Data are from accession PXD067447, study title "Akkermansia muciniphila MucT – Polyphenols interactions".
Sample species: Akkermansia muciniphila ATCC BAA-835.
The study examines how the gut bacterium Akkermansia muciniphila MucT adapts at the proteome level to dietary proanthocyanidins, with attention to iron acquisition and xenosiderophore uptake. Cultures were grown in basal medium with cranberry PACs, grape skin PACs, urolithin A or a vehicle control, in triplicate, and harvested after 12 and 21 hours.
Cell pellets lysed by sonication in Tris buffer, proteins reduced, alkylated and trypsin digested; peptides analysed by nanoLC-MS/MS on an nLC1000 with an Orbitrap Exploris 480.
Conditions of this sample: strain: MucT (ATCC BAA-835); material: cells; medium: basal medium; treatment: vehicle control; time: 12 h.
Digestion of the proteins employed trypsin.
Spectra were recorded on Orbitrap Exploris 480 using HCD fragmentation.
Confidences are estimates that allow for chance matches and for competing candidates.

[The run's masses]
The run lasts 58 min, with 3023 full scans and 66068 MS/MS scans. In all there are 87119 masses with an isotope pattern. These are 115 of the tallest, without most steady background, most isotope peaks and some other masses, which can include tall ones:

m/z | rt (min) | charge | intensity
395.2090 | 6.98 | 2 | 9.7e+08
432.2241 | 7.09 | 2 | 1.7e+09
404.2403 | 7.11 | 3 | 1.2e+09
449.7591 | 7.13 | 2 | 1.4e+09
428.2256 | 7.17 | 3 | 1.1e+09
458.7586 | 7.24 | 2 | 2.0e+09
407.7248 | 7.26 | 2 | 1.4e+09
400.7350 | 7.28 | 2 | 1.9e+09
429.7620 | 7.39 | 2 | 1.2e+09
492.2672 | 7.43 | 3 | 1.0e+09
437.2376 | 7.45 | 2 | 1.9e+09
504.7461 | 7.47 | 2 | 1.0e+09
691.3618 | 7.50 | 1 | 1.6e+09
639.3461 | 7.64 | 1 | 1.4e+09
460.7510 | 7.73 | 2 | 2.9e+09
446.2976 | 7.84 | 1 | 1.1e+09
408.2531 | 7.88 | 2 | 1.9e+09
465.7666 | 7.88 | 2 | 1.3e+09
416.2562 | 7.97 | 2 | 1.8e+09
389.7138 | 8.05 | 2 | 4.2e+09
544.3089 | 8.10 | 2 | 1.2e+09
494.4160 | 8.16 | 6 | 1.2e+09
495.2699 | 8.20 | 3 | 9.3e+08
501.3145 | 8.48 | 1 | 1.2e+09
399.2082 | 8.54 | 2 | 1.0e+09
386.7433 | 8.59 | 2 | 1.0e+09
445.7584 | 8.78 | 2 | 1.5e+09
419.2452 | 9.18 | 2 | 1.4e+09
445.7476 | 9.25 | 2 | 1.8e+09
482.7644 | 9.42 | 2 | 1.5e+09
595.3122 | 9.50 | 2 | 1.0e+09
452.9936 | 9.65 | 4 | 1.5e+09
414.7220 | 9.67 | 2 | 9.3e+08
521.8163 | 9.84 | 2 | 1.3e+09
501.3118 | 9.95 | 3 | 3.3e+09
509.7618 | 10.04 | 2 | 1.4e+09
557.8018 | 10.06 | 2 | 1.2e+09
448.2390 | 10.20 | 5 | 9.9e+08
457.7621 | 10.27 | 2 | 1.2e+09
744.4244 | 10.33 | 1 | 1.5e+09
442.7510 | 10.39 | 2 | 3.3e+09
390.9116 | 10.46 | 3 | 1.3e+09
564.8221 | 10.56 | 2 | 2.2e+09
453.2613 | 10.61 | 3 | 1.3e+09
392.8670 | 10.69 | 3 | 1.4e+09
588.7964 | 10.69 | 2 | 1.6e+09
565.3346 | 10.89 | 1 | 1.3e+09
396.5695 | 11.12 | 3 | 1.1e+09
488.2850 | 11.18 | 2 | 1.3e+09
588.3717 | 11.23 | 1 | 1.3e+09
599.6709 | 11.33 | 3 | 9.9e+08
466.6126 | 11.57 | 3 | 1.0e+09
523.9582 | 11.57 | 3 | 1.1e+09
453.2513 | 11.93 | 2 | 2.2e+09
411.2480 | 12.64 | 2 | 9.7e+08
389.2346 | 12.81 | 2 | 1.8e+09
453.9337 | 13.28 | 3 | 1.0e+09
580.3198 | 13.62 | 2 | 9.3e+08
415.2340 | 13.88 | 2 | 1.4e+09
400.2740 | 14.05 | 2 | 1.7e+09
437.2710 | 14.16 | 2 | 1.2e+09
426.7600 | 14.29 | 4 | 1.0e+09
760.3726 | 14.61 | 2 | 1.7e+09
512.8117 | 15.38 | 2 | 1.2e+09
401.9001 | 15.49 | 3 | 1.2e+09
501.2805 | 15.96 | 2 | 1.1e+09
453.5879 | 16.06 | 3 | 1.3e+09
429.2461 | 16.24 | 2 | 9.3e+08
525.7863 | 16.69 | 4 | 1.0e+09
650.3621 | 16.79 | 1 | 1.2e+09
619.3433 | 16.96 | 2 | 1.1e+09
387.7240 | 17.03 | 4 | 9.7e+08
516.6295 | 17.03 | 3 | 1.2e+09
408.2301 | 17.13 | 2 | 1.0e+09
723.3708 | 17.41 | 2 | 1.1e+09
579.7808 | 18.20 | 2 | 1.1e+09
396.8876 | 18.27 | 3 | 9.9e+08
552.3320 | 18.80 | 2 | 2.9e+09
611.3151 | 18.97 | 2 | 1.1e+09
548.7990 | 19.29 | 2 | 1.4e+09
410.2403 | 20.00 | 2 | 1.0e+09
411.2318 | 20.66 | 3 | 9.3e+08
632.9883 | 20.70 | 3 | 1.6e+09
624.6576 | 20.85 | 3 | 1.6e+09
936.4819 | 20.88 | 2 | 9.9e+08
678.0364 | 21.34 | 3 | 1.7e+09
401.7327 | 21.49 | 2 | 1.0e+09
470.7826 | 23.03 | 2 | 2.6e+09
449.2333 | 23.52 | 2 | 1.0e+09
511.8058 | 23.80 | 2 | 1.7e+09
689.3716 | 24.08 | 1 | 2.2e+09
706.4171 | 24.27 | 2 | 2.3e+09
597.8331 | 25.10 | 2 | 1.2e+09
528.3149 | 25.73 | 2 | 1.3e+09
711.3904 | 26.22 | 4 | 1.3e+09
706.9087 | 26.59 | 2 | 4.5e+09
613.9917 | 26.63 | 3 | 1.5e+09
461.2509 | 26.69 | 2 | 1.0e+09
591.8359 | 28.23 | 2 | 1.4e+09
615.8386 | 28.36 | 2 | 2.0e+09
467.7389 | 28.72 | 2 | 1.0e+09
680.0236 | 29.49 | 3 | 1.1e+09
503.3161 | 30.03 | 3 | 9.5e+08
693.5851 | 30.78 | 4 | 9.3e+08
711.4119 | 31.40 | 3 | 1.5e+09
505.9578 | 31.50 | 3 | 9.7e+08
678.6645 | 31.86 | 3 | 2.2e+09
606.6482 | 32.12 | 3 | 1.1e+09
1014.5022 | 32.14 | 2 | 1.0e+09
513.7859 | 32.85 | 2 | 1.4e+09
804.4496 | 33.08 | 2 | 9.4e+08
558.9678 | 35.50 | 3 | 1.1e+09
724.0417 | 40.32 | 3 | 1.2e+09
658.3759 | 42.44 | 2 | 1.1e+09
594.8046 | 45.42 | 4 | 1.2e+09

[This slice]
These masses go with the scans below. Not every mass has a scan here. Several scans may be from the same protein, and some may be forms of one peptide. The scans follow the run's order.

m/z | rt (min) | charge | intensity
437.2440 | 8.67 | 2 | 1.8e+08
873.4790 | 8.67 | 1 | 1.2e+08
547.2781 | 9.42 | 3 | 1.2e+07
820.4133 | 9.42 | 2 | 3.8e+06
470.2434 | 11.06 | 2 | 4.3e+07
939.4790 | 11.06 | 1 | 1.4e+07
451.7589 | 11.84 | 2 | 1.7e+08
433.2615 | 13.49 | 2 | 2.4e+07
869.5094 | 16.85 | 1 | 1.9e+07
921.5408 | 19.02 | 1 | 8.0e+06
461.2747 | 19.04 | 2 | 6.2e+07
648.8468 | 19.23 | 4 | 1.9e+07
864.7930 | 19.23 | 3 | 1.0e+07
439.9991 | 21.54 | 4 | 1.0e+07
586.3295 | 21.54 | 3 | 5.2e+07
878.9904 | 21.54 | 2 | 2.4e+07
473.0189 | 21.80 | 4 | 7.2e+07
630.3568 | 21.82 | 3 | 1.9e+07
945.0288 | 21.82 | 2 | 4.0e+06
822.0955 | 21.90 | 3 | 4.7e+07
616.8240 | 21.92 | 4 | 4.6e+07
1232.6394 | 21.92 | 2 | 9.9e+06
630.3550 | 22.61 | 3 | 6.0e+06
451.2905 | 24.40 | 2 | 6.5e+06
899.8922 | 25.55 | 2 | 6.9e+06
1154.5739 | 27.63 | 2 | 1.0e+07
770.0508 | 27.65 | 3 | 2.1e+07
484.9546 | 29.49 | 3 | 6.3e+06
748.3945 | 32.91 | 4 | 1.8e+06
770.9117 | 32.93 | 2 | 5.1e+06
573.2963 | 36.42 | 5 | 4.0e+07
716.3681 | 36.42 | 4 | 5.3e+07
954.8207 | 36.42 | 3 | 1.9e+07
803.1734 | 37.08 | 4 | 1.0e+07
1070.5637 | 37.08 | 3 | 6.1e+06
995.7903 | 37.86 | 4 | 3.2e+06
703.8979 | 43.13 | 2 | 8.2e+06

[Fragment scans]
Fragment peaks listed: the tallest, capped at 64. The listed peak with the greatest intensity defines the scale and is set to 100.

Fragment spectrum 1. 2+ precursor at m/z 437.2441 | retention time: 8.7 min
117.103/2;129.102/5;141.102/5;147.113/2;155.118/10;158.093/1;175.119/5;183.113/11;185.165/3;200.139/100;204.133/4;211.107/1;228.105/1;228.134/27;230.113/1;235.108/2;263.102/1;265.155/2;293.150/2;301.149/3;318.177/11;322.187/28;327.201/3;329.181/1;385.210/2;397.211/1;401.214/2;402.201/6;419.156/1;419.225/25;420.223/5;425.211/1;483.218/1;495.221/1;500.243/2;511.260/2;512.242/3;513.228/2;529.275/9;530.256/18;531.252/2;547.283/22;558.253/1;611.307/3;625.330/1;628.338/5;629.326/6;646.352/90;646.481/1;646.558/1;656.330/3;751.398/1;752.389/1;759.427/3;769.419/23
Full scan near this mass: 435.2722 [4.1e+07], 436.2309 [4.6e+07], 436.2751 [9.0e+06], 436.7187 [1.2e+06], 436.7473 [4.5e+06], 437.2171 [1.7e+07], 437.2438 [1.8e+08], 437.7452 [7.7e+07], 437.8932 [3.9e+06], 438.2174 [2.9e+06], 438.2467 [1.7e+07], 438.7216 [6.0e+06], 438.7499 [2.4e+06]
Peptide candidates:
* NIVQTNGK [99%]
From: Uncharacterized protein (Amuc_1099, B2UR40)
Ion assignments: y1-H2O (129.102) | y1 (147.113) | a2 (200.139) | y2 (204.133) | b2-NH3 (211.107) | b2 (228.134) | int QT (230.113) | y3-NH3 (301.149) | y3 (318.177) | b3 (327.201) | int VQT (329.181) | y4-H2O (401.214) | y4-NH3 (402.201) | y4 (419.225) | y5-H2O (529.275) | y5-NH3 (530.256) | y5 (547.283) | y6-H2O (628.338) | y6-NH3 (629.326) | y6 (646.352) | y7 (759.427)

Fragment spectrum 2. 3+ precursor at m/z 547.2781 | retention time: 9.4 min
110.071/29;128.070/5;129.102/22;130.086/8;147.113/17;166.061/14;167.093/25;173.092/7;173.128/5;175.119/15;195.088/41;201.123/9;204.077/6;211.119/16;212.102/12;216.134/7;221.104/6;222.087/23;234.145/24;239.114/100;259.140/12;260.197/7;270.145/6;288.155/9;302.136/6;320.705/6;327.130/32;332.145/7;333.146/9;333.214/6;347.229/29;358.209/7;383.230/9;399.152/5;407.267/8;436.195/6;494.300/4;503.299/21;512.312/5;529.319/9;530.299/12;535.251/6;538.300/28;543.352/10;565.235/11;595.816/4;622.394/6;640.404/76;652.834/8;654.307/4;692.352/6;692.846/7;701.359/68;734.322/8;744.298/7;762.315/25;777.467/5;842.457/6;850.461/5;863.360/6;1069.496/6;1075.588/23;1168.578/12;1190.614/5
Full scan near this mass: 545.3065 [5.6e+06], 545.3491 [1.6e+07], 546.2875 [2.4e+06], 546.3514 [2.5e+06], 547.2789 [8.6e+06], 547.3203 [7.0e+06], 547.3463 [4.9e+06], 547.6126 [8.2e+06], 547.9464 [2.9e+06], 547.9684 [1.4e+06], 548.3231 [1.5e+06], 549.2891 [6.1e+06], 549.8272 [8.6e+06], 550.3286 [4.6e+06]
Peptide candidates:
* THPNDPNSHPPLVSK [99%]
From: Uncharacterized protein (Amuc_1099, B2UR40)
Ion assignments: imm. H (110.071) | y1-H2O (129.102) | y1-NH3 (130.086) | y1 (147.113) | a2 (211.119) | int PN (212.102) | y2-H2O (216.134) | b2-H2O (221.104) | y2 (234.145) | b2 (239.114) | y6++ (320.705) | int PND (327.130) | y3 (333.214) | int PPLV (407.267) | int PNSH (436.195) | int PPLVS (494.300) | y10++ (538.300) | y5 (543.352) | b5 (565.235) | y11++ (595.816) | y6-H2O (622.394) | y6 (640.404) | y12++ (652.834) | b12++ (654.307) | y13-H2O++ (692.352) | y13-NH3++ (692.846) | y13++ (701.359) | y7 (777.467) | b8 (863.360) | y10 (1075.588) | y11 (1190.614)

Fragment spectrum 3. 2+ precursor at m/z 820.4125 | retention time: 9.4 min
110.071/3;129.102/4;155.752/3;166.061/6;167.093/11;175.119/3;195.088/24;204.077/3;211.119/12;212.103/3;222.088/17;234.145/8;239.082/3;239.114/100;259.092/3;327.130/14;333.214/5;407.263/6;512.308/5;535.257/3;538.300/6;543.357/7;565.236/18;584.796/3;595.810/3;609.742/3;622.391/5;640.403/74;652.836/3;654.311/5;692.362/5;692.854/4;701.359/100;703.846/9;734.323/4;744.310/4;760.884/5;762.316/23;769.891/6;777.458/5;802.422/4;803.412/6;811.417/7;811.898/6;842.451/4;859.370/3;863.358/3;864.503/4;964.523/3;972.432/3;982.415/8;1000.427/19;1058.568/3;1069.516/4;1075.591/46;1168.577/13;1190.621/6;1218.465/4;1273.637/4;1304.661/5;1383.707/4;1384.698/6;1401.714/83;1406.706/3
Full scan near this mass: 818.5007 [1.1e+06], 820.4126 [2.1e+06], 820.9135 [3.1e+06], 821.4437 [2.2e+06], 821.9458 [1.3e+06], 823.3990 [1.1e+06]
The same neutral mass as scan 2, in a different charge state and at about the same time. Recurring here: scan 2's y6, y7, y10, y10++, y11, y11++, y12++ and y13++.
Peptide candidates:
* THPNDPNSHPPLVSK [99%]
From: Uncharacterized protein (Amuc_1099, B2UR40)
Ion assignments: imm. H (110.071) | y1-H2O (129.102) | a2 (211.119) | int PN (212.103) | y2 (234.145) | b2 (239.114) | int PND (327.130) | y3 (333.214) | int PPLV (407.263) | y10++ (538.300) | y5 (543.357) | b5 (565.236) | y11++ (595.810) | y6-H2O (622.391) | y6 (640.403) | y12++ (652.836) | b12++ (654.311) | y13-H2O++ (692.362) | y13-NH3++ (692.854) | y13++ (701.359) | b13++ (703.846) | y14-H2O++ (760.884) | y14++ (769.891) | y7 (777.458) | p-H2O++ (811.417) | p-NH3++ (811.898) | b8 (863.358) | y8 (864.503) | a9 (972.432) | b9-H2O (982.415) | b9 (1000.427) | y10-NH3 (1058.568) | y10 (1075.591) | y11 (1190.621) | y12 (1304.661) | y13-H2O (1383.707) | y13-NH3 (1384.698) | y13 (1401.714)

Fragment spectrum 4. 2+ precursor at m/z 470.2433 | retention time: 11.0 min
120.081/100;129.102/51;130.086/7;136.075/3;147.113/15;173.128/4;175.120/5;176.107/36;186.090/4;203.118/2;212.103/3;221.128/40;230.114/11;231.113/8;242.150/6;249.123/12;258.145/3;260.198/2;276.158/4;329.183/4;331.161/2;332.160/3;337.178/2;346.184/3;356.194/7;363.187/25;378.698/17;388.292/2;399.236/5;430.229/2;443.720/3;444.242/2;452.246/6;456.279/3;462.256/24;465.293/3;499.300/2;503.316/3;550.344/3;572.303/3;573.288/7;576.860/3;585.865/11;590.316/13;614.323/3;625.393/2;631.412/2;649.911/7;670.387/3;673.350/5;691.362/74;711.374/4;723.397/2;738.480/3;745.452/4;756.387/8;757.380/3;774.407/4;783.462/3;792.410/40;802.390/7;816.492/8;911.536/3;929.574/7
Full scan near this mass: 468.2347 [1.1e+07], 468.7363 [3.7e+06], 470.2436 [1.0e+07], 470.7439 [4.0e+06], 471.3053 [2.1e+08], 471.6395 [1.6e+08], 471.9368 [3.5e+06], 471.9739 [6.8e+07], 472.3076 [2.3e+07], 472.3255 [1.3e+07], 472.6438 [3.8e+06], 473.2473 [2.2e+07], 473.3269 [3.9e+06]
Peptide candidates:
* FTTQVSEK [99%]
From: Uncharacterized protein (Amuc_1099, B2UR40)
Ion assignments: imm. F (120.081) | y1-H2O (129.102) | y1-NH3 (130.086) | y1 (147.113) | int TQ-H2O (212.103) | a2 (221.128) | int TQ (230.114) | b2-H2O (231.113) | b2 (249.123) | y2-H2O (258.145) | y2 (276.158) | int TQV (329.183) | int TTQ (331.161) | b3-H2O (332.160) | y6-H2O++ (337.178) | y6++ (346.184) | y3 (363.187) | int TTQV (430.229) | y4-H2O (444.242) | y4 (462.256) | y5-H2O (572.303) | y5-NH3 (573.288) | y5 (590.316) | y6-H2O (673.350) | y6 (691.362) | y7-H2O (774.407) | y7 (792.410)

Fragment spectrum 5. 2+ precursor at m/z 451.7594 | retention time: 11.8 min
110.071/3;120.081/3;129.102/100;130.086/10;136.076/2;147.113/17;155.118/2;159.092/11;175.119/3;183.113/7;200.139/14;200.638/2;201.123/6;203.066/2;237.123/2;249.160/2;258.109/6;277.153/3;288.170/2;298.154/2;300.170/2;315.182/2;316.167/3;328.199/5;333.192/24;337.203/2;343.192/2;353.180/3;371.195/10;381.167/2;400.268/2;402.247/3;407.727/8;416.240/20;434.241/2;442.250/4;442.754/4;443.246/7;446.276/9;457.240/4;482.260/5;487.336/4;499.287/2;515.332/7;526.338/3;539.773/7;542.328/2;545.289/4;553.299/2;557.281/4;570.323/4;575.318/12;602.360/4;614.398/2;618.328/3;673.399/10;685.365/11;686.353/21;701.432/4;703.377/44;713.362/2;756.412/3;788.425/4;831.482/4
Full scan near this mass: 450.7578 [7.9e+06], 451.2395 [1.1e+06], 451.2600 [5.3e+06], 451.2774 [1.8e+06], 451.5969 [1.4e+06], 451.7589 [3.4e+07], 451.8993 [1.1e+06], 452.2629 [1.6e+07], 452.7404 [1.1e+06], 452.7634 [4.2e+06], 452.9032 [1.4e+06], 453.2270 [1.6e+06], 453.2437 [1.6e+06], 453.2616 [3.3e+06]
Peptide candidates:
* AKQEIWK [50%]
* AKQELWK [50%]
From: Uncharacterized protein (Amuc_1099, B2UR40)
Ion assignments (best match): y1-H2O (129.102) | y1-NH3 (130.086) | y1 (147.113) | imm. W (159.092) | b2-NH3 (183.113) | b2 (200.139) | int QE (258.109) | b5-NH3++ (277.153) | int IW (300.170) | y2-H2O (315.182) | y2-NH3 (316.167) | b3 (328.199) | y2 (333.192) | int QEI-H2O (353.180) | int QEI (371.195) | y6-NH3++ (407.727) | y6++ (416.240) | p-H2O++ (442.754) | p-NH3++ (443.246) | y3 (446.276) | b4 (457.240) | int KQEI (499.287) | a5 (542.328) | b5-NH3 (553.299) | b5 (570.323) | y4 (575.318) | y5-H2O (685.365) | y5-NH3 (686.353) | y5 (703.377)

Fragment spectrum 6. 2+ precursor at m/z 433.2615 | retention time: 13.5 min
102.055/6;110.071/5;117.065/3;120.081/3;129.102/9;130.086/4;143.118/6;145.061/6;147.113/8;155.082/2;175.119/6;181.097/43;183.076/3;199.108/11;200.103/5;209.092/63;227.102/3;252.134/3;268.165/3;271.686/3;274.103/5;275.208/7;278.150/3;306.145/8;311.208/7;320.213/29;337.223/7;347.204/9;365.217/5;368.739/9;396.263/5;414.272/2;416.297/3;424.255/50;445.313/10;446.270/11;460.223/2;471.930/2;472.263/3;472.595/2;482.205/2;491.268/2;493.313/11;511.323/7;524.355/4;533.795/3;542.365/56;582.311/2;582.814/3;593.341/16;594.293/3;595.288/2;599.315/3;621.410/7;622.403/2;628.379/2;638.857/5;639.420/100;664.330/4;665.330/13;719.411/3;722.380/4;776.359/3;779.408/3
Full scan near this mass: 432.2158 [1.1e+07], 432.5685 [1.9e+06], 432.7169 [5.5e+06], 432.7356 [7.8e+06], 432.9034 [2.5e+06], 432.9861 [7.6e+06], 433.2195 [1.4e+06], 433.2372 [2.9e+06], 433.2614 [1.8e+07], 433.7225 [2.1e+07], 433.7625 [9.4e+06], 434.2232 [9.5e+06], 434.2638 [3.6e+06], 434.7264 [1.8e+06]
Peptide candidates:
* EPPPGIKK [99%]
From: Uncharacterized protein (Amuc_1099, B2UR40)
Ion assignments: a1 (102.055) | y1-H2O (129.102) | y1-NH3 (130.086) | y1 (147.113) | int PG (155.082) | a2 (199.108) | b2-H2O (209.092) | b2 (227.102) | int PPG (252.134) | int PGI (268.165) | y5++ (271.686) | y2 (275.208) | b3-H2O (306.145) | y6++ (320.213) | int PPGI (365.217) | y7++ (368.739) | int PGIK (396.263) | p-H2O++ (424.255) | y4 (445.313) | b5-H2O (460.223) | int PPGIK (493.313) | y5 (542.365) | y6 (639.420) | b7 (719.411)

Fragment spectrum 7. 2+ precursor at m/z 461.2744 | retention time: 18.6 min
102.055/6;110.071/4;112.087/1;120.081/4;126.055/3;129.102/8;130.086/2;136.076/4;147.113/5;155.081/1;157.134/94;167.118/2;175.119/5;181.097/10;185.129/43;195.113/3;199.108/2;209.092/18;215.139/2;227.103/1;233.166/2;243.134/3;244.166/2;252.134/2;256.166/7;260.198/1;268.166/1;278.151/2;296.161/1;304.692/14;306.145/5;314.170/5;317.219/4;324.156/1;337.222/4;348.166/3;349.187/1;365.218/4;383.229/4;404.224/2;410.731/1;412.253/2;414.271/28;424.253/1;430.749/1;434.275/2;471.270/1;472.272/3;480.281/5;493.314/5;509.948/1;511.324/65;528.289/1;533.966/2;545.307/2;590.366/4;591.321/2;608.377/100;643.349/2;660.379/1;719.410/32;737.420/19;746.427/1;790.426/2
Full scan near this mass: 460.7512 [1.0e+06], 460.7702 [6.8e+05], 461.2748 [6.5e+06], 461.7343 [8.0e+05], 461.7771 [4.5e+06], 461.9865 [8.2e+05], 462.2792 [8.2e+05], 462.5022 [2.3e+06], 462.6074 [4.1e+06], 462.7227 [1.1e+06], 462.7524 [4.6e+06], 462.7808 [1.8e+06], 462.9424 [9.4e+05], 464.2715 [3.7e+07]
Peptide candidates:
* AIEPPPGIK [99%]
From: Uncharacterized protein (Amuc_1099, B2UR40)
Ion assignments: imm. E (102.055) | y1-H2O (129.102) | y1-NH3 (130.086) | y1 (147.113) | int PG (155.081) | a2 (157.134) | b2-H2O (167.118) | b2 (185.129) | int PP (195.113) | int EP-CO (199.108) | int EP-H2O (209.092) | int IE-CO (215.139) | int EP (227.103) | int IE (243.134) | int PPG (252.134) | y5++ (256.166) | y2 (260.198) | int PGI (268.166) | b3-H2O (296.161) | y6++ (304.692) | int EPP-H2O (306.145) | b3 (314.170) | y3 (317.219) | int EPP (324.156) | int PPPG (349.187) | int PPGI (365.218) | y4 (414.271) | y5 (511.324) | y6 (608.377) | y7-H2O (719.410) | y7 (737.420)

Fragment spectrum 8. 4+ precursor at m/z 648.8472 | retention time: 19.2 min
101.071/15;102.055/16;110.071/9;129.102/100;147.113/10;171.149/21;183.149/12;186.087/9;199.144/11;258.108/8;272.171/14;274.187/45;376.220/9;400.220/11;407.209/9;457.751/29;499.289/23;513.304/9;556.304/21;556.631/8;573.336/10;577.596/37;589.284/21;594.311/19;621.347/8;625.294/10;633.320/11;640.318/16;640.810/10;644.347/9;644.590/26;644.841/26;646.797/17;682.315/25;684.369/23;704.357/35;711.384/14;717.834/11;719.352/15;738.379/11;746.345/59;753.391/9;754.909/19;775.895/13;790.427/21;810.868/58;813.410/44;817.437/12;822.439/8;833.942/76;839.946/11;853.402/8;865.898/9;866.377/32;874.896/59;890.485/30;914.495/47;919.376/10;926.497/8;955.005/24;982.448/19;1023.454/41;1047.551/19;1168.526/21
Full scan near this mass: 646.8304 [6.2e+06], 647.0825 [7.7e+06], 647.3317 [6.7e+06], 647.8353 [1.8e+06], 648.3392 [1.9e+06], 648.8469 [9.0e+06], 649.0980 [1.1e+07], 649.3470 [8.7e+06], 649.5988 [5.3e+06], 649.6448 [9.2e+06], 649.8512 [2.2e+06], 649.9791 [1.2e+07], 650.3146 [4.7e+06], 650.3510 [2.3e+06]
Peptide candidates:
* KAAEVGQELSASHELKPIAQETQK [99%]
From: Uncharacterized protein (Amuc_1099, B2UR40)
Ion assignments: imm. Q (101.071) | imm. E (102.055) | imm. H (110.071) | y1-H2O (129.102) | y1 (147.113) | int GQ (186.087) | int QE (258.108) | y3 (376.220) | b4 (400.220) | b8++ (407.209) | y8++ (457.751) | b5 (499.289) | b6 (556.304) | y5 (633.320) | p-H2O++++ (644.347) | p-NH3++++ (644.590) | p-NH3++++ M+1 (644.841) | b7 (684.369) | y6 (704.357) | b14++ (719.352) | y13++ (754.909) | b15++ (775.895) | y14++ (790.427) | b8 (813.410) | y7 (817.437) | y15++ (833.942) | b16++ (839.946) | y16++ (890.485) | y8 (914.495) | b9 (926.497) | y17++ (955.005) | y19++ (1047.551)

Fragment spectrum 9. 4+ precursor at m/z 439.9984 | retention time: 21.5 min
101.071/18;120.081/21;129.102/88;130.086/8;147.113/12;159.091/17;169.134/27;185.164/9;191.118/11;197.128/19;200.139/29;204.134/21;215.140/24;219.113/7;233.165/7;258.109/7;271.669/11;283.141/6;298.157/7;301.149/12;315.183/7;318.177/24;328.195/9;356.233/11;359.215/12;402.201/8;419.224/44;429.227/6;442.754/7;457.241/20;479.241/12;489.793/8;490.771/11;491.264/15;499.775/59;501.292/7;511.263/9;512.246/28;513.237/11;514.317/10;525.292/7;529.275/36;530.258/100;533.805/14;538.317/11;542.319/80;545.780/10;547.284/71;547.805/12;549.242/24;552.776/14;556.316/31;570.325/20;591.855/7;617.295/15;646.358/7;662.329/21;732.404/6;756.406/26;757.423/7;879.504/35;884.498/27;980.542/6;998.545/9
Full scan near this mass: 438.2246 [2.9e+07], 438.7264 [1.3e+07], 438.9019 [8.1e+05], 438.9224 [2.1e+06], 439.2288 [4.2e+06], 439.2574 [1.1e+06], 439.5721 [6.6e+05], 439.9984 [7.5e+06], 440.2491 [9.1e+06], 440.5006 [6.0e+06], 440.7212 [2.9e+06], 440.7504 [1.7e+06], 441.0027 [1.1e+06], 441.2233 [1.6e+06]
Compared with scan 1, this peptide measures about 883.49 Da heavier. Shared peaks include that scan's y1, y2, y3, y4, y5 and y6.
Peptide candidates:
* AKQEIWKNIVQTNGK [99%]
From: Uncharacterized protein (Amuc_1099, B2UR40)
Ion assignments: imm. Q (101.071) | y1-H2O (129.102) | y1-NH3 (130.086) | y1 (147.113) | imm. W (159.091) | b2 (200.139) | y2 (204.134) | int QE (258.109) | y3-NH3 (301.149) | int WK (315.183) | y3 (318.177) | b3 (328.195) | y4-NH3 (402.201) | y4 (419.224) | int WKN (429.227) | b7++ (442.754) | b4 (457.241) | b8-H2O++ (490.771) | b8-NH3++ (491.264) | b8++ (499.775) | y9++ (501.292) | y5-H2O (529.275) | y5-NH3 (530.258) | y5 (547.284) | b9-NH3++ (547.805) | b9++ (556.316) | b5 (570.325) | y6 (646.358) | b6 (756.406) | b7 (884.498) | b8-H2O (980.542) | b8 (998.545)

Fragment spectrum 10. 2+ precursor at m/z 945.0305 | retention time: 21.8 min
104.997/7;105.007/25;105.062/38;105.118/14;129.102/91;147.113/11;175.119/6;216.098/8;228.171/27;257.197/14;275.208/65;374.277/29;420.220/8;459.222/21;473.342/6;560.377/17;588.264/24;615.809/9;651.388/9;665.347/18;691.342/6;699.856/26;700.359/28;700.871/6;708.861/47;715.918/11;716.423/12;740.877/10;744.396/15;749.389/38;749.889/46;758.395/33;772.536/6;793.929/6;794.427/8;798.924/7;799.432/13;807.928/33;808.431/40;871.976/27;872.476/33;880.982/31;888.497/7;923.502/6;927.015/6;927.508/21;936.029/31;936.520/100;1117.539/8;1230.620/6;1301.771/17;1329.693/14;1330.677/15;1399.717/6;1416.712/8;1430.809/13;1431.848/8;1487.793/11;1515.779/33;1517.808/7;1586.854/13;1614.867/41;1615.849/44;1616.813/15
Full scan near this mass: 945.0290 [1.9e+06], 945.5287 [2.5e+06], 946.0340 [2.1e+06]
Peptide candidates:
* NTKDEPRFELVSVVKK [99%]
From: Uncharacterized protein (Amuc_1099, B2UR40)
Ion assignments: y1-H2O (129.102) | y1 (147.113) | b2 (216.098) | int VK (228.171) | y2-H2O (257.197) | y2 (275.208) | y3 (374.277) | b4 (459.222) | y4 (473.342) | y5 (560.377) | b5 (588.264) | b10++ (615.809) | b11++ (665.347) | b12-H2O++ (699.856) | b12-NH3++ (700.359) | b12++ (708.861) | y12++ (715.918) | y12++ M+1 (716.423) | b13-H2O++ (749.389) | b13-NH3++ (749.889) | b13++ (758.395) | y7 (772.536) | b14-H2O++ (798.924) | b14++ (807.928) | b14++ M+1 (808.431) | b15++ (871.976) | b15++ M+1 (872.476) | p-H2O++ (936.029) | p-NH3++ (936.520) | b9 (1117.539) | b10 (1230.620) | b11 (1329.693) | b12 (1416.712) | a13 (1487.793) | b13 (1515.779) | a14 (1586.854) | b14 (1614.867)

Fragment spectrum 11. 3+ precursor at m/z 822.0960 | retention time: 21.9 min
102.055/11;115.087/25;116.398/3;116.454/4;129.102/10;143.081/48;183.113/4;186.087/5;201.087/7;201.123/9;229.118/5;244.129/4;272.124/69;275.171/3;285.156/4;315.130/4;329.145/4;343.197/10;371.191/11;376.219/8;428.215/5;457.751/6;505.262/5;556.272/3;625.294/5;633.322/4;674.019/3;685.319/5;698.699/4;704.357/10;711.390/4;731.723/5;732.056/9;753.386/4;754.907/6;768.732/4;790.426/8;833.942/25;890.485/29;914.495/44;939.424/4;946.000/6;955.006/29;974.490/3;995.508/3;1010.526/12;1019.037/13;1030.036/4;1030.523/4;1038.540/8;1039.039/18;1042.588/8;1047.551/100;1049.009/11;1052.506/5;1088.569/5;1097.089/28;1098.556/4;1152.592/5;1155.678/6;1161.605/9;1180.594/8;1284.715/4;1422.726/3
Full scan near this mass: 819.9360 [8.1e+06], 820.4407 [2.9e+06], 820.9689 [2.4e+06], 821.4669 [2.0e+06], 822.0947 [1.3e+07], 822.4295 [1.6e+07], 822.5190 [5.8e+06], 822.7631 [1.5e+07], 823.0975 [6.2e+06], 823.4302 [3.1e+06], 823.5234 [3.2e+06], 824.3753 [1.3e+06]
Against scan 8, this peptide measures about 128.09 Da lighter. Recurring here: that scan's y8, y8++, y13++, y14++, y15++, y16++, y17++ and y19++. Shifted by that mass: that scan's b4 to 272.124 (b3 here), b5 to 371.191 (b4 here), b6 to 428.215 (b5 here), b7 to 556.272 (b6 here), b8 to 685.319 (b7 here).
Peptide candidates:
* AAEVGQELSASHELKPIAQETQK [99%]
From: Uncharacterized protein (Amuc_1099, B2UR40)
Ion assignments: imm. E (102.055) | a2 (115.087) | y1-H2O (129.102) | b2 (143.081) | int LS-H2O (183.113) | int GQ (186.087) | int AE (201.087) | int LS (201.123) | int EV (229.118) | a3 (244.129) | b3 (272.124) | y2 (275.171) | int VGQ (285.156) | int GQE (315.130) | int AQE (329.145) | a4 (343.197) | b4 (371.191) | y3 (376.219) | b5 (428.215) | y8++ (457.751) | y4 (505.262) | b6 (556.272) | y5 (633.322) | b7 (685.319) | y6 (704.357) | y12++ (711.390) | y20+++ (731.723) | y20+++ M+1 (732.056) | y13++ (754.907) | y14++ (790.426) | y15++ (833.942) | y16++ (890.485) | y8 (914.495) | y17-H2O++ (946.000) | y17++ (955.006) | y18-NH3++ (1010.526) | y18++ (1019.037) | y19-H2O++ (1038.540) | y19-NH3++ (1039.039) | y9 (1042.588) | y19++ (1047.551) | y20-NH3++ (1088.569) | y20++ (1097.089) | y21-H2O++ (1152.592) | y10 (1155.678) | y21++ (1161.605) | y11 (1284.715)

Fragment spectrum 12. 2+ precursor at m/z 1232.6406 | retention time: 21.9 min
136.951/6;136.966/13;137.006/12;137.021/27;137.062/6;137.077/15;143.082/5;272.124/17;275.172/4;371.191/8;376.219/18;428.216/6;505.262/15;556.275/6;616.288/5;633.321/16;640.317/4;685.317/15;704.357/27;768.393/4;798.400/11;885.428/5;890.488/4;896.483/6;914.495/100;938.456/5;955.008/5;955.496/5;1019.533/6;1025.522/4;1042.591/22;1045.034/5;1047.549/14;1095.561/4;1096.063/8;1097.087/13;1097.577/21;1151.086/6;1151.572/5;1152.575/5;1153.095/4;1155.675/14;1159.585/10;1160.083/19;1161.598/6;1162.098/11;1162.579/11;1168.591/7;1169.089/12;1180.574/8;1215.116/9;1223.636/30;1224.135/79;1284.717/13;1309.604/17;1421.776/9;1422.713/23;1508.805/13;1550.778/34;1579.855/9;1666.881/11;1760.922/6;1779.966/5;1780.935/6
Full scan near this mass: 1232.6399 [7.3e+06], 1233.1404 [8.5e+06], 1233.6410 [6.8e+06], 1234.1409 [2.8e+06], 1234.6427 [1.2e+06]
Same neutral mass as scan 11, in a different charge state and at about the same time. The peaks in common include that scan's y9, y10, y11, y16++, y17++, y19++, y20++ and y21++.
Peptide candidates:
* AAEVGQELSASHELKPIAQETQK [99%]
From: Uncharacterized protein (Amuc_1099, B2UR40)
Ion assignments: b2 (143.082) | b3 (272.124) | y2 (275.172) | b4 (371.191) | y3 (376.219) | b5 (428.216) | y4 (505.262) | b6 (556.275) | y5-NH3 (616.288) | y5 (633.321) | b7 (685.317) | y6 (704.357) | b8 (798.400) | b9 (885.428) | y16++ (890.488) | y8-H2O (896.483) | y8 (914.495) | b10-H2O (938.456) | y17++ (955.008) | y9 (1042.591) | b20++ (1045.034) | y19++ (1047.549) | b21++ (1095.561) | b21++ M+1 (1096.063) | y20++ (1097.087) | y21-NH3++ (1153.095) | y10 (1155.675) | b22++ (1159.585) | b22++ M+1 (1160.083) | y21++ (1161.598) | y21++ M+1 (1162.098) | p-H2O++ (1223.636) | p-NH3++ (1224.135) | y11 (1284.717) | b13 (1309.604) | y12 (1421.776) | y13 (1508.805) | b15 (1550.778) | y14 (1579.855) | y15 (1666.881) | b17 (1760.922) | y16 (1779.966)

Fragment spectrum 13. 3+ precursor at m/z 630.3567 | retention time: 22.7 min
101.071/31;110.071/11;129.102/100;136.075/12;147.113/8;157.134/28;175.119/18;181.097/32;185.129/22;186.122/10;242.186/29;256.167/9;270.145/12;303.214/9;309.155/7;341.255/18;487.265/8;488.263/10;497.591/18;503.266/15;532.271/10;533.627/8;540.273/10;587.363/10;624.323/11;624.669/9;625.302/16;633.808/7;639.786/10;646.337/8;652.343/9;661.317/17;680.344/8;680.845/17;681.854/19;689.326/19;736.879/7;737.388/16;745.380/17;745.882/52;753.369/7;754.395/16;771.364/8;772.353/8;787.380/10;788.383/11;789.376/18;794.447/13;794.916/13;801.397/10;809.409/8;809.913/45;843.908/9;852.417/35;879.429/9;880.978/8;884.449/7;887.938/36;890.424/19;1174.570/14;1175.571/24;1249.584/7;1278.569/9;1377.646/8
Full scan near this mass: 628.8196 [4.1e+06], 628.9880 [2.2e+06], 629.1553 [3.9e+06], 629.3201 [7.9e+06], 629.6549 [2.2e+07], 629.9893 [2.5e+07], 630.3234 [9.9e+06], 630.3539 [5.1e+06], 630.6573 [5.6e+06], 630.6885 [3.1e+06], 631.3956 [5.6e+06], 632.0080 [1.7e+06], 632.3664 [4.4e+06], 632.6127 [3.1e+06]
Peptide candidates:
* KNTKDEPRFELVSVVK [60%]
From: Uncharacterized protein (Amuc_1099, B2UR40), if the peptide is right
Ion assignments: y1-H2O (129.102) | y1 (147.113) | y10++ (587.363) | p-NH3+++ (624.669) | y15++ (880.978)

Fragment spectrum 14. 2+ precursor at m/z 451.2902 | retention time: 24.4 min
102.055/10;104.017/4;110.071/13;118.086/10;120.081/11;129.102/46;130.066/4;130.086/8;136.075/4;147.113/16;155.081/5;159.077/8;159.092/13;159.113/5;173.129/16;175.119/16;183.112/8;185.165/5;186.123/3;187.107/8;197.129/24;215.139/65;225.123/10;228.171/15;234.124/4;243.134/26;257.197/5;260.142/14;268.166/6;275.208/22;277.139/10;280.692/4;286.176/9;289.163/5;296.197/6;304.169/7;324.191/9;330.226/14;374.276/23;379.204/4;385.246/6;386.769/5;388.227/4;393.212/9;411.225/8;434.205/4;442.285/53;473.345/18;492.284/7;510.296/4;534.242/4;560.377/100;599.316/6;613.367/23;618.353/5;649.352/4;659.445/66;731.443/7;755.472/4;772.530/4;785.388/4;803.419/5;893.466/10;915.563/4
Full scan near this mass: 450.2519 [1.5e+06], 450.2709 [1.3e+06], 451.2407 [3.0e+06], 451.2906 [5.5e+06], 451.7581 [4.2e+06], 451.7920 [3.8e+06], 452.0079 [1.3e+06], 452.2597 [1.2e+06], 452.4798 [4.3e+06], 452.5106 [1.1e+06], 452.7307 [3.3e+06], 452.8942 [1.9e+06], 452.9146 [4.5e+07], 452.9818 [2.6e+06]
Relative to scan 10, this peptide measures about 987.48 Da lighter. Recurring here: scan 10's y1, y2, y3, y4, y5 and y7. Moved by the same mass: scan 10's b10 to 243.134 (b2 here).
Peptide candidates:
* ELVSVVKK [99%]
From: Uncharacterized protein (Amuc_1099, B2UR40)
Ion assignments: a1 (102.055) | y1-H2O (129.102) | y1-NH3 (130.086) | y1 (147.113) | int VS-CO (159.113) | int VS (187.107) | a2 (215.139) | b2-H2O (225.123) | int VK (228.171) | b2 (243.134) | y2-H2O (257.197) | int VSV-H2O (268.166) | y2 (275.208) | y5++ (280.692) | int VSV (286.176) | b3-H2O (324.191) | y6++ (330.226) | y3 (374.276) | int VSVV (385.246) | y7++ (386.769) | b4-H2O (411.225) | p-H2O++ (442.285) | y4 (473.345) | b5-H2O (510.296) | y5 (560.377) | y6 (659.445) | b7 (755.472) | y7 (772.530)

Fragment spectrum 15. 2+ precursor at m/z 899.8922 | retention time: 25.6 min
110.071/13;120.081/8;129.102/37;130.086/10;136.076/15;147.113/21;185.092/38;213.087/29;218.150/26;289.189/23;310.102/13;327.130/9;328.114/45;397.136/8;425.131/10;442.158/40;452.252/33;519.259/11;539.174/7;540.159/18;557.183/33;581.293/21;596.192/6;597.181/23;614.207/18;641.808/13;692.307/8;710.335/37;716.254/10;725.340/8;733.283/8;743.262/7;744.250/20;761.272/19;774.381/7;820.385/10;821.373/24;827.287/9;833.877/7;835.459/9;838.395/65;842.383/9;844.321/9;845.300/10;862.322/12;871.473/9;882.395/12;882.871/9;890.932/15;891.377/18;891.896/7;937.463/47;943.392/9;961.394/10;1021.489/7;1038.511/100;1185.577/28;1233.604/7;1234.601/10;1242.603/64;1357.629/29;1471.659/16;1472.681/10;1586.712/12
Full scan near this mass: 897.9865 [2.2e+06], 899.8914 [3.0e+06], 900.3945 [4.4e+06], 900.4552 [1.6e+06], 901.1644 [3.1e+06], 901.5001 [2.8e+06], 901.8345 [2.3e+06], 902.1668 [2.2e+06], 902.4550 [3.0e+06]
Peptide candidates:
* DPDNDGFTVQEEYAAK [99%]
From: Uncharacterized protein (Amuc_1099, B2UR40)
Ion assignments: imm. F (120.081) | y1-H2O (129.102) | y1-NH3 (130.086) | imm. Y (136.076) | y1 (147.113) | a2 (185.092) | b2 (213.087) | y2 (218.150) | y3 (289.189) | b3-H2O (310.102) | int PDN (327.130) | b3 (328.114) | b4-NH3 (425.131) | b4 (442.158) | y4 (452.252) | b5-H2O (539.174) | b5-NH3 (540.159) | b5 (557.183) | y5 (581.293) | b6-H2O (596.192) | b6-NH3 (597.181) | b6 (614.207) | y6 (710.335) | a7 (733.283) | b7-H2O (743.262) | b7-NH3 (744.250) | b7 (761.272) | y7-H2O (820.385) | y7-NH3 (821.373) | y7 (838.395) | y15++ (842.383) | b8-NH3 (845.300) | b8 (862.322) | p-NH3++ (891.377) | y8 (937.463) | b9 (961.394) | y9-NH3 (1021.489) | y9 (1038.511) | y10 (1185.577) | y11 (1242.603) | y12 (1357.629) | y13 (1471.659) | y14 (1586.712)

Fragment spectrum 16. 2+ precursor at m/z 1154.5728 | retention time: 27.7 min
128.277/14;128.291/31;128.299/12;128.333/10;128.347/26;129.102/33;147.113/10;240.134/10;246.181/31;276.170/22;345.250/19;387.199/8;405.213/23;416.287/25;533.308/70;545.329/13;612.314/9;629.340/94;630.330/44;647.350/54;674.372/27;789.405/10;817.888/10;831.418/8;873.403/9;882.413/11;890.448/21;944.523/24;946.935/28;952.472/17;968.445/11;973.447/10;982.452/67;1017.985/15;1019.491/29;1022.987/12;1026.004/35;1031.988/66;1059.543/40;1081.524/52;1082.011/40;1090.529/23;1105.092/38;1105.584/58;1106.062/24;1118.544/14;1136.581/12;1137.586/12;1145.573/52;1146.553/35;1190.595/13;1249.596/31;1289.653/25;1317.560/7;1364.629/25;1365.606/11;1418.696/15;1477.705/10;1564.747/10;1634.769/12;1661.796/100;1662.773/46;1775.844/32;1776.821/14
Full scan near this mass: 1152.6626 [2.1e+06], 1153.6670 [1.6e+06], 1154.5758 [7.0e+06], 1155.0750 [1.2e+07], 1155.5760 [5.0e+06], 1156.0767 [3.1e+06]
Peptide candidates:
* KEFKNPSLDMVETDEEAVVK [99%]
From: Uncharacterized protein (Amuc_1099, B2UR40)
Ion assignments: y1-H2O (129.102) | y1 (147.113) | b2-H2O (240.134) | y2 (246.181) | int FK (276.170) | y3 (345.250) | b3-H2O (387.199) | b3 (405.213) | y4 (416.287) | b4 (533.308) | y5 (545.329) | b5-H2O (629.340) | b5-NH3 (630.330) | b5 (647.350) | y6 (674.372) | y7 (789.405) | b14++ (817.888) | b15++ (882.413) | y8 (890.448) | b8 (944.523) | b16++ (946.935) | y17++ (952.472) | b17-H2O++ (973.447) | b17++ (982.452) | y9 (1019.491) | b18-H2O++ (1022.987) | y18++ (1026.004) | b18++ (1031.988) | b9 (1059.543) | b19++ (1081.524) | y19-NH3++ (1082.011) | y19++ (1090.529) | y10 (1118.544) | p-H2O++ (1145.573) | b10 (1190.595) | y11 (1249.596) | b11 (1289.653) | y12 (1364.629) | b12 (1418.696) | y13 (1477.705) | y14 (1564.747) | b14 (1634.769) | y15 (1661.796) | y16 (1775.844)

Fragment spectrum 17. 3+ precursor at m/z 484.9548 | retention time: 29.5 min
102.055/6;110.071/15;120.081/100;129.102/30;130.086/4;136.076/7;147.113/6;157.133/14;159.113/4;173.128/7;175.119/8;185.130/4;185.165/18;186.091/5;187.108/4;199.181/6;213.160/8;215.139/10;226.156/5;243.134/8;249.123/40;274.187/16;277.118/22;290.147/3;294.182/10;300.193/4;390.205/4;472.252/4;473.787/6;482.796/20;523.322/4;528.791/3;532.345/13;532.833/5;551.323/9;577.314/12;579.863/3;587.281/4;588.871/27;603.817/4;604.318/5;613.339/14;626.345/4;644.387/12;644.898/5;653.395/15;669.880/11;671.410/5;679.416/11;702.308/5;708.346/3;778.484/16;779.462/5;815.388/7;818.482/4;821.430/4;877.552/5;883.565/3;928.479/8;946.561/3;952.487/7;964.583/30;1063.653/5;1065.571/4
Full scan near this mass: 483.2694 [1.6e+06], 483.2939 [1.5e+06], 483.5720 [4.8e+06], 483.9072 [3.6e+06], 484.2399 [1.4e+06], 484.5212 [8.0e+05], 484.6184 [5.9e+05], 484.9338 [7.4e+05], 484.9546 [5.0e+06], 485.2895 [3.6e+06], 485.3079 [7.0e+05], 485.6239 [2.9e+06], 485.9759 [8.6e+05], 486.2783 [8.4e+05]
Peptide candidates:
* FELVSVVKKEFK [99%]
From: Uncharacterized protein (Amuc_1099, B2UR40)
Ion assignments: imm. E (102.055) | imm. F (120.081) | y1-H2O (129.102) | y1-NH3 (130.086) | y1 (147.113) | int VS-CO (159.113) | int LV-CO (185.165) | int VS (187.108) | int LV (213.160) | int EL-CO (215.139) | int EL (243.134) | a2 (249.123) | b2 (277.118) | y2 (294.182) | int LVS (300.193) | b3 (390.205) | y8-H2O++ (473.787) | y8++ (482.796) | y9-H2O++ (523.322) | y4 (551.323) | y10-H2O++ (579.863) | y10++ (588.871) | y11-H2O++ (644.387) | y11++ (653.395) | y5 (679.416) | y6 (778.484) | y7 (877.552) | y8 (964.583) | y9 (1063.653)

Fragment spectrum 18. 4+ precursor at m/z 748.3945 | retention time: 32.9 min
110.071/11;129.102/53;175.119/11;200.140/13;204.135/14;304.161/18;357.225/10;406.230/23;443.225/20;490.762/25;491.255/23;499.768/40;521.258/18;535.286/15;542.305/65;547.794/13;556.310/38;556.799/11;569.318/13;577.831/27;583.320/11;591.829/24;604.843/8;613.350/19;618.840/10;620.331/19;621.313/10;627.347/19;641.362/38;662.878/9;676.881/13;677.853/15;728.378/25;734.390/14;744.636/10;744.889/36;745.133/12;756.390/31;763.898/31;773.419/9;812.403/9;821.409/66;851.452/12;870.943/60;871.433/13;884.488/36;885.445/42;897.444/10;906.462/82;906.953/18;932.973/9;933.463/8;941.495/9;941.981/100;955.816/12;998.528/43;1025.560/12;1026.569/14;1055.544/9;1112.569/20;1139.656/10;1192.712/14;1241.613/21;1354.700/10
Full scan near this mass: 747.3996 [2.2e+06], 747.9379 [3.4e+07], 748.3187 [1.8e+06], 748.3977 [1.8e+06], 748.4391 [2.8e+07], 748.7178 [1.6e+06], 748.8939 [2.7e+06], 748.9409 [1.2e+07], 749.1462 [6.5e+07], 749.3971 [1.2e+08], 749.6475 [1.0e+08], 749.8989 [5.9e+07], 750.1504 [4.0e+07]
Peptide candidates:
* KEFKNPSLDMVETDEEAVVKDLKPTK [60%]
From: Uncharacterized protein (Amuc_1099, B2UR40), if the peptide is right
Ion assignments: y1-H2O (129.102) | y15++ (851.452)
Likely interfering peptide: KGQEVVDKNIAAVDATLENLHQVDTTGK [z=4] - y2 (204.135) | y4 (406.230) | b4 (443.225) | y5 (521.258) | b6 (641.362) | b7 (756.390) | b8 (884.488) | y8 (885.445) | b9 (998.528) | y10 (1112.569) | y11 (1241.613) | y12 (1354.700)

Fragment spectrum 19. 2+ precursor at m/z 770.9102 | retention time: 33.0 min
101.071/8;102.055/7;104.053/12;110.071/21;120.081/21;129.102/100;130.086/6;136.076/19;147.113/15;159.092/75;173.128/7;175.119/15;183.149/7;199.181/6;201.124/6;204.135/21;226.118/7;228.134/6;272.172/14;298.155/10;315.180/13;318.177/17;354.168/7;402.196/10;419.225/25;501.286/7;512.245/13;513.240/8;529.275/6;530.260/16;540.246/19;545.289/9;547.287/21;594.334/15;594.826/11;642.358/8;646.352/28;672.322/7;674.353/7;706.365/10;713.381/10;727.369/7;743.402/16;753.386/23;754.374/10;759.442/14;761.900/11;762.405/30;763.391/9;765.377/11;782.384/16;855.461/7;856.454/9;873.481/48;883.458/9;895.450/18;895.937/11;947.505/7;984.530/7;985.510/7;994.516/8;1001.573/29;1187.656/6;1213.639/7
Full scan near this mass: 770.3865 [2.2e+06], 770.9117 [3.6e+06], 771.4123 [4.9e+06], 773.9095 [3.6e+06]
Against scan 9, the neutral mass is about 216.16 Da lighter. The peaks in common include scan 9's y1, y2, y3, y4, y5, y6 and y9++. Moved by the same mass: that scan's b5 to 354.168 (b3 here), b6 to 540.246 (b4 here), b8 to 782.384 (b6 here).
Peptide candidates:
* [Gln->pyro-Glu]-QEIWKNIVQTNGK [99%]
From: Uncharacterized protein (Amuc_1099, B2UR40)
Ion assignments: imm. Q (101.071) | imm. E (102.055) | y1-H2O (129.102) | y1-NH3 (130.086) | y1 (147.113) | imm. W (159.092) | y2 (204.135) | int NI (228.134) | int WK (315.180) | y3 (318.177) | b3 (354.168) | y4-NH3 (402.196) | y4 (419.225) | y9++ (501.286) | y5-H2O (529.275) | y5-NH3 (530.260) | b4 (540.246) | y5 (547.287) | y10++ (594.334) | y11-NH3++ (642.358) | y6 (646.352) | y7 (759.442) | p-H2O++ (761.900) | p-NH3++ (762.405) | b6 (782.384) | y8-H2O (855.461) | y8-NH3 (856.454) | y8 (873.481) | y9 (1001.573) | y10 (1187.656)

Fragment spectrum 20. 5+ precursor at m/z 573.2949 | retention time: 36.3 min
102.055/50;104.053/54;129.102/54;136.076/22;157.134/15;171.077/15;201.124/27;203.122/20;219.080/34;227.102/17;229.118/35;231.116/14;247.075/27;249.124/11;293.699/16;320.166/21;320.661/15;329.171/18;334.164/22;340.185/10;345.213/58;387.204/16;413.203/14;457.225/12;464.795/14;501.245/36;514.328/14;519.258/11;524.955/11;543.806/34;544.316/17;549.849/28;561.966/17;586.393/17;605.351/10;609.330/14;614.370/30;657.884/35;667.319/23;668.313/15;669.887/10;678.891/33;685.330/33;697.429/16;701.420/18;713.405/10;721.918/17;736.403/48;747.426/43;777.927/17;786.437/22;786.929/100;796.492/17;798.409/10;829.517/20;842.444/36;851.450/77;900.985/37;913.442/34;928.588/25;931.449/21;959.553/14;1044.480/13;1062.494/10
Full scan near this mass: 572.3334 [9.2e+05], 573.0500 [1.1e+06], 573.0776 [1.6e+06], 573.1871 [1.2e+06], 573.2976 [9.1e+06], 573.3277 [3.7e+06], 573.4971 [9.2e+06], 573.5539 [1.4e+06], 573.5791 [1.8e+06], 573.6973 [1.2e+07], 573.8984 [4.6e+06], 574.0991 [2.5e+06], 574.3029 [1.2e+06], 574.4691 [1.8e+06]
Peptide candidates:
* EFKNPSLDMVETDEEAVVKDLKPTK [99%]
From: Uncharacterized protein (Amuc_1099, B2UR40)
Ion assignments: a1 (102.055) | imm. M (104.053) | y1-H2O (129.102) | int SL (201.124) | int MV-CO (203.122) | int DM-CO (219.080) | int LD (229.118) | int MV (231.116) | int DM (247.075) | a2 (249.124) | y5++ (293.699) | y3 (345.213) | b3-H2O (387.204) | int PSLD (413.203) | b8-H2O++ (457.225) | y8++ (464.795) | b4-H2O (501.245) | y9++ (514.328) | b4 (519.258) | y14+++ (524.955) | y10++ (549.849) | y5 (586.393) | y11++ (614.370) | y12-H2O++ (669.887) | y12++ (678.891) | b6-H2O (685.330) | y6 (701.420) | y13++ (736.403) | y14-H2O++ (777.927) | y14++ (786.929) | b7-H2O (798.409) | y7 (829.517) | y15-H2O++ (842.444) | y15++ (851.450) | y16++ (900.985) | b8-H2O (913.442) | y8 (928.588) | b8 (931.449) | b9-H2O (1044.480) | b9 (1062.494)

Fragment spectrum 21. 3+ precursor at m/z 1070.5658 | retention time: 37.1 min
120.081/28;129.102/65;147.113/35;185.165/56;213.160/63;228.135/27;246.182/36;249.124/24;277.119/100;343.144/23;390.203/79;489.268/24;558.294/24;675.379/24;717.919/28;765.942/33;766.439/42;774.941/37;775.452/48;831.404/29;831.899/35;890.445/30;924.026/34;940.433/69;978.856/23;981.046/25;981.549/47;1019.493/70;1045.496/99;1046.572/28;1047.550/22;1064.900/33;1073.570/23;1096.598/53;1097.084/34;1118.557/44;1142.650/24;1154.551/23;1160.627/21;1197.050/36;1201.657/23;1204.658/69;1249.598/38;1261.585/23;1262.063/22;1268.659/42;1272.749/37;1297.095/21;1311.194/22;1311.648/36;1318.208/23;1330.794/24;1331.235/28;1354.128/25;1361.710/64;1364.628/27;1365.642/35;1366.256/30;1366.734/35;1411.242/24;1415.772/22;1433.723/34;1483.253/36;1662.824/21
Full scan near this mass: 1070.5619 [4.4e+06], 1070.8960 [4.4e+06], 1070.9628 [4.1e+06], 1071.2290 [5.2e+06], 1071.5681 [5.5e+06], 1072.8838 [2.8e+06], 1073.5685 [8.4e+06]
Against scan 16, the neutral mass is about 901.54 Da heavier. The peaks in common include that scan's y1, y2, y8, y9, y10, y11 and y12. Moved by the same mass, divided by the ion's charge: that scan's b14++ to 1268.659 (b22++ here).
Peptide candidates:
* FELVSVVKKEFKNPSLDMVETDEEAVVK [99%]
From: Uncharacterized protein (Amuc_1099, B2UR40)
Ion assignments: imm. F (120.081) | y1-H2O (129.102) | y1 (147.113) | int LV-CO (185.165) | int LV (213.160) | y2 (246.182) | a2 (249.124) | b2 (277.119) | b3 (390.203) | b4 (489.268) | b5-H2O (558.294) | b6 (675.379) | b12++ (717.919) | b13-H2O++ (765.942) | b13-NH3++ (766.439) | b13++ (774.941) | y15++ (831.404) | y15++ M+1 (831.899) | y8 (890.445) | b17++ (981.046) | b17++ M+1 (981.549) | y9 (1019.493) | b18++ (1046.572) | p-NH3+++ (1064.900) | y10 (1118.557) | b10-NH3 (1142.650) | b20++ (1160.627) | y11 (1249.598) | b22++ (1268.659) | y12 (1364.628) | y12 M+1 (1365.642)

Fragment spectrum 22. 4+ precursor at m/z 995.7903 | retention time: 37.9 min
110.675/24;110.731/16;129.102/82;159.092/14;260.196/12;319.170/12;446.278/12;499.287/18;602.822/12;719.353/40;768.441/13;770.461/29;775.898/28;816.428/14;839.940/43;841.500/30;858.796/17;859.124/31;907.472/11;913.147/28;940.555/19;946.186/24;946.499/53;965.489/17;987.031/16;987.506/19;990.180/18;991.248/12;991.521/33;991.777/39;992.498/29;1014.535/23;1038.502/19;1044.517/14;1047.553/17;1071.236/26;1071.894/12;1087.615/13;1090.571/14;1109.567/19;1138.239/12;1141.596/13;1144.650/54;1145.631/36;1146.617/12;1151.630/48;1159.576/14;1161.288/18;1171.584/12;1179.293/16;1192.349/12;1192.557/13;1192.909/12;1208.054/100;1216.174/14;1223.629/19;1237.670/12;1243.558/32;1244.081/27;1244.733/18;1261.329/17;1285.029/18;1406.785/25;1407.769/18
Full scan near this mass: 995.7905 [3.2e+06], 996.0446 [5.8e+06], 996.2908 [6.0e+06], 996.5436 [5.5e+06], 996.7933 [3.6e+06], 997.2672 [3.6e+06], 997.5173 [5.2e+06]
Relative to scan 8, this peptide measures about 1387.77 Da heavier. Shared peaks include that scan's b5, b14++, b15++ and b16++. Moved by the same mass, divided by the ion's charge: that scan's y8++ to 1151.630 (y20++ here).
Peptide candidates:
* KAAEVGQELSASHELKPIAQETQKYVGFVAPNLWIK [90%]
From: Uncharacterized protein (Amuc_1099, B2UR40)
Ion assignments: y1-H2O (129.102) | imm. W (159.092) | y2 (260.196) | y3 (446.278) | b5 (499.287) | b14++ (719.353) | y6 (770.461) | b15++ (775.898) | b16++ (839.940) | y7 (841.500) | b24+++ (858.796) | b24+++ M+1 (859.124) | b25+++ (913.147) | y8 (940.555) | p-NH3++++ (991.521) | p-NH3++++ M+1 (991.777) | y9 (1087.615) | y10 (1144.650) | y20++ (1151.630) | y31+++ (1161.288) | b12 (1171.584) | b23++ (1223.629) | y12 (1406.785)

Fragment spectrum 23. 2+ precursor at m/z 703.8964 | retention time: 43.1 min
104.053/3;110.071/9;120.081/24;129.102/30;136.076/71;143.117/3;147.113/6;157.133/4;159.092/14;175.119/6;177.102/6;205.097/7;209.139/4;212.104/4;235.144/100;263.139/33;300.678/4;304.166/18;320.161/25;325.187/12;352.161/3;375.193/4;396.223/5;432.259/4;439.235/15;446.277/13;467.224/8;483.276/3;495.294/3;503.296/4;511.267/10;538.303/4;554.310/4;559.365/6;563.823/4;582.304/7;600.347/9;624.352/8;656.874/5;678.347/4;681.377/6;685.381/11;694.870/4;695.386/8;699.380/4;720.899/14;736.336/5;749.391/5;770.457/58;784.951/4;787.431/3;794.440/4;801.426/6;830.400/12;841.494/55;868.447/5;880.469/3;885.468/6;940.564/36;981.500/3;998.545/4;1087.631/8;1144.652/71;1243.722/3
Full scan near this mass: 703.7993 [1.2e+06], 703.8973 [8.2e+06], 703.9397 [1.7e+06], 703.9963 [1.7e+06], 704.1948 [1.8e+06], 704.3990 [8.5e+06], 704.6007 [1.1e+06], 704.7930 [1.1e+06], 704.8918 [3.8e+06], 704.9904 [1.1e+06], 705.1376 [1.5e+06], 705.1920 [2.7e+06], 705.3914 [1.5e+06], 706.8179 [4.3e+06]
Compared with scan 22, the neutral mass is about 2573.35 Da lighter. Recurring here: scan 22's y3, y6, y7, y8, y9 and y10.
Peptide candidates:
* YVGFVAPNLWIK [99%]
From: Uncharacterized protein (Amuc_1099, B2UR40)
Ion assignments: imm. F (120.081) | y1-H2O (129.102) | imm. Y (136.076) | y1 (147.113) | imm. W (159.092) | int GF-CO (177.102) | int GF (205.097) | int PN (212.104) | a2 (235.144) | b2 (263.139) | int VGF (304.166) | b3 (320.161) | int PNL (325.187) | int APNL (396.223) | y3 (446.277) | int PNLW (511.267) | y4 (559.365) | int PNLWI (624.352) | p-NH3++ (695.386) | y6 (770.457) | y7 (841.494) | y8 (940.564) | y9 (1087.631) | y10 (1144.652) | y11 (1243.722)

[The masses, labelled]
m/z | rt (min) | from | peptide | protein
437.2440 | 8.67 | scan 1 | NIVQTNGK | Uncharacterized protein (B2UR40)
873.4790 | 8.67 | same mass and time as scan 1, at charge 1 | NIVQTNGK | Uncharacterized protein (B2UR40)
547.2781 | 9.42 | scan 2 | THPNDPNSHPPLVSK | Uncharacterized protein (B2UR40)
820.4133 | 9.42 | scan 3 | THPNDPNSHPPLVSK | Uncharacterized protein (B2UR40)
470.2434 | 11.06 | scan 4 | FTTQVSEK | Uncharacterized protein (B2UR40)
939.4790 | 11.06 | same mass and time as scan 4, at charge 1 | FTTQVSEK | Uncharacterized protein (B2UR40)
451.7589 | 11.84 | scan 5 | AKQEIWK (I or L uncertain) | Uncharacterized protein (B2UR40)
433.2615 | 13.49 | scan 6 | EPPPGIKK | Uncharacterized protein (B2UR40)
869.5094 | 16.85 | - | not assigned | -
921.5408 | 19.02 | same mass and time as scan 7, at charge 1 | AIEPPPGIK | Uncharacterized protein (B2UR40)
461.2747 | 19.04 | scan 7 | AIEPPPGIK | Uncharacterized protein (B2UR40)
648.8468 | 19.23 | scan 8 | KAAEVGQELSASHELKPIAQETQK | Uncharacterized protein (B2UR40)
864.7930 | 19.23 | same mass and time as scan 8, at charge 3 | KAAEVGQELSASHELKPIAQETQK | Uncharacterized protein (B2UR40)
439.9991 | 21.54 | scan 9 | AKQEIWKNIVQTNGK | Uncharacterized protein (B2UR40)
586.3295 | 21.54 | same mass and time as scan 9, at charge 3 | AKQEIWKNIVQTNGK | Uncharacterized protein (B2UR40)
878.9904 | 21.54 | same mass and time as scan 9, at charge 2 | AKQEIWKNIVQTNGK | Uncharacterized protein (B2UR40)
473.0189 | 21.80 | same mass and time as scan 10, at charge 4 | NTKDEPRFELVSVVKK | Uncharacterized protein (B2UR40)
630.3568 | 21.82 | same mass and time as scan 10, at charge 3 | NTKDEPRFELVSVVKK | Uncharacterized protein (B2UR40)
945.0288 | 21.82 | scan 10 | NTKDEPRFELVSVVKK | Uncharacterized protein (B2UR40)
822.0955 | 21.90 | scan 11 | AAEVGQELSASHELKPIAQETQK | Uncharacterized protein (B2UR40)
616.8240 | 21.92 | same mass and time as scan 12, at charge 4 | AAEVGQELSASHELKPIAQETQK | Uncharacterized protein (B2UR40)
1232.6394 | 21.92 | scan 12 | AAEVGQELSASHELKPIAQETQK | Uncharacterized protein (B2UR40)
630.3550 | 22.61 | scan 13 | KNTKDEPRFELVSVVK (uncertain) | Uncharacterized protein (B2UR40), if the peptide is right
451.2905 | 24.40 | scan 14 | ELVSVVKK | Uncharacterized protein (B2UR40)
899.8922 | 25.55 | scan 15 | DPDNDGFTVQEEYAAK | Uncharacterized protein (B2UR40)
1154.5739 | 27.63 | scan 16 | KEFKNPSLDMVETDEEAVVK | Uncharacterized protein (B2UR40)
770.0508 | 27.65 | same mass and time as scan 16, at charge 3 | KEFKNPSLDMVETDEEAVVK | Uncharacterized protein (B2UR40)
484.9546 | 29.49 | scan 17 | FELVSVVKKEFK | Uncharacterized protein (B2UR40)
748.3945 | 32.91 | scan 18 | KEFKNPSLDMVETDEEAVVKDLKPTK (uncertain) | Uncharacterized protein (B2UR40), if the peptide is right
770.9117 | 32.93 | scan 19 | [Gln->pyro-Glu]-QEIWKNIVQTNGK | Uncharacterized protein (B2UR40)
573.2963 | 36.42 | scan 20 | EFKNPSLDMVETDEEAVVKDLKPTK | Uncharacterized protein (B2UR40)
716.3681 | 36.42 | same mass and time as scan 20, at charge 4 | EFKNPSLDMVETDEEAVVKDLKPTK | Uncharacterized protein (B2UR40)
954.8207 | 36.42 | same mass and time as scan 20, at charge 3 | EFKNPSLDMVETDEEAVVKDLKPTK | Uncharacterized protein (B2UR40)
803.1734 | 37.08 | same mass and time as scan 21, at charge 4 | FELVSVVKKEFKNPSLDMVETDEEAVVK | Uncharacterized protein (B2UR40)
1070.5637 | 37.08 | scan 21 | FELVSVVKKEFKNPSLDMVETDEEAVVK | Uncharacterized protein (B2UR40)
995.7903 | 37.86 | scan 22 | KAAEVGQELSASHELKPIAQETQKYVGFVAPNLWIK | Uncharacterized protein (B2UR40)
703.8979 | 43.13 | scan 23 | YVGFVAPNLWIK | Uncharacterized protein (B2UR40)

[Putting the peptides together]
- Scans 1, 2, 3, 4, 5, 6, 7, 8, 9, 10, 11, 12, 14, 15, 16, 17, 19, 20, 21, 22 and 23: 19 peptides of Uncharacterized protein (Amuc_1099, B2UR40). These scans cover residues 39-91, 133-163, 194-208 and 214-254 of its 337 residues. Scans 13 and 18 may belong here too.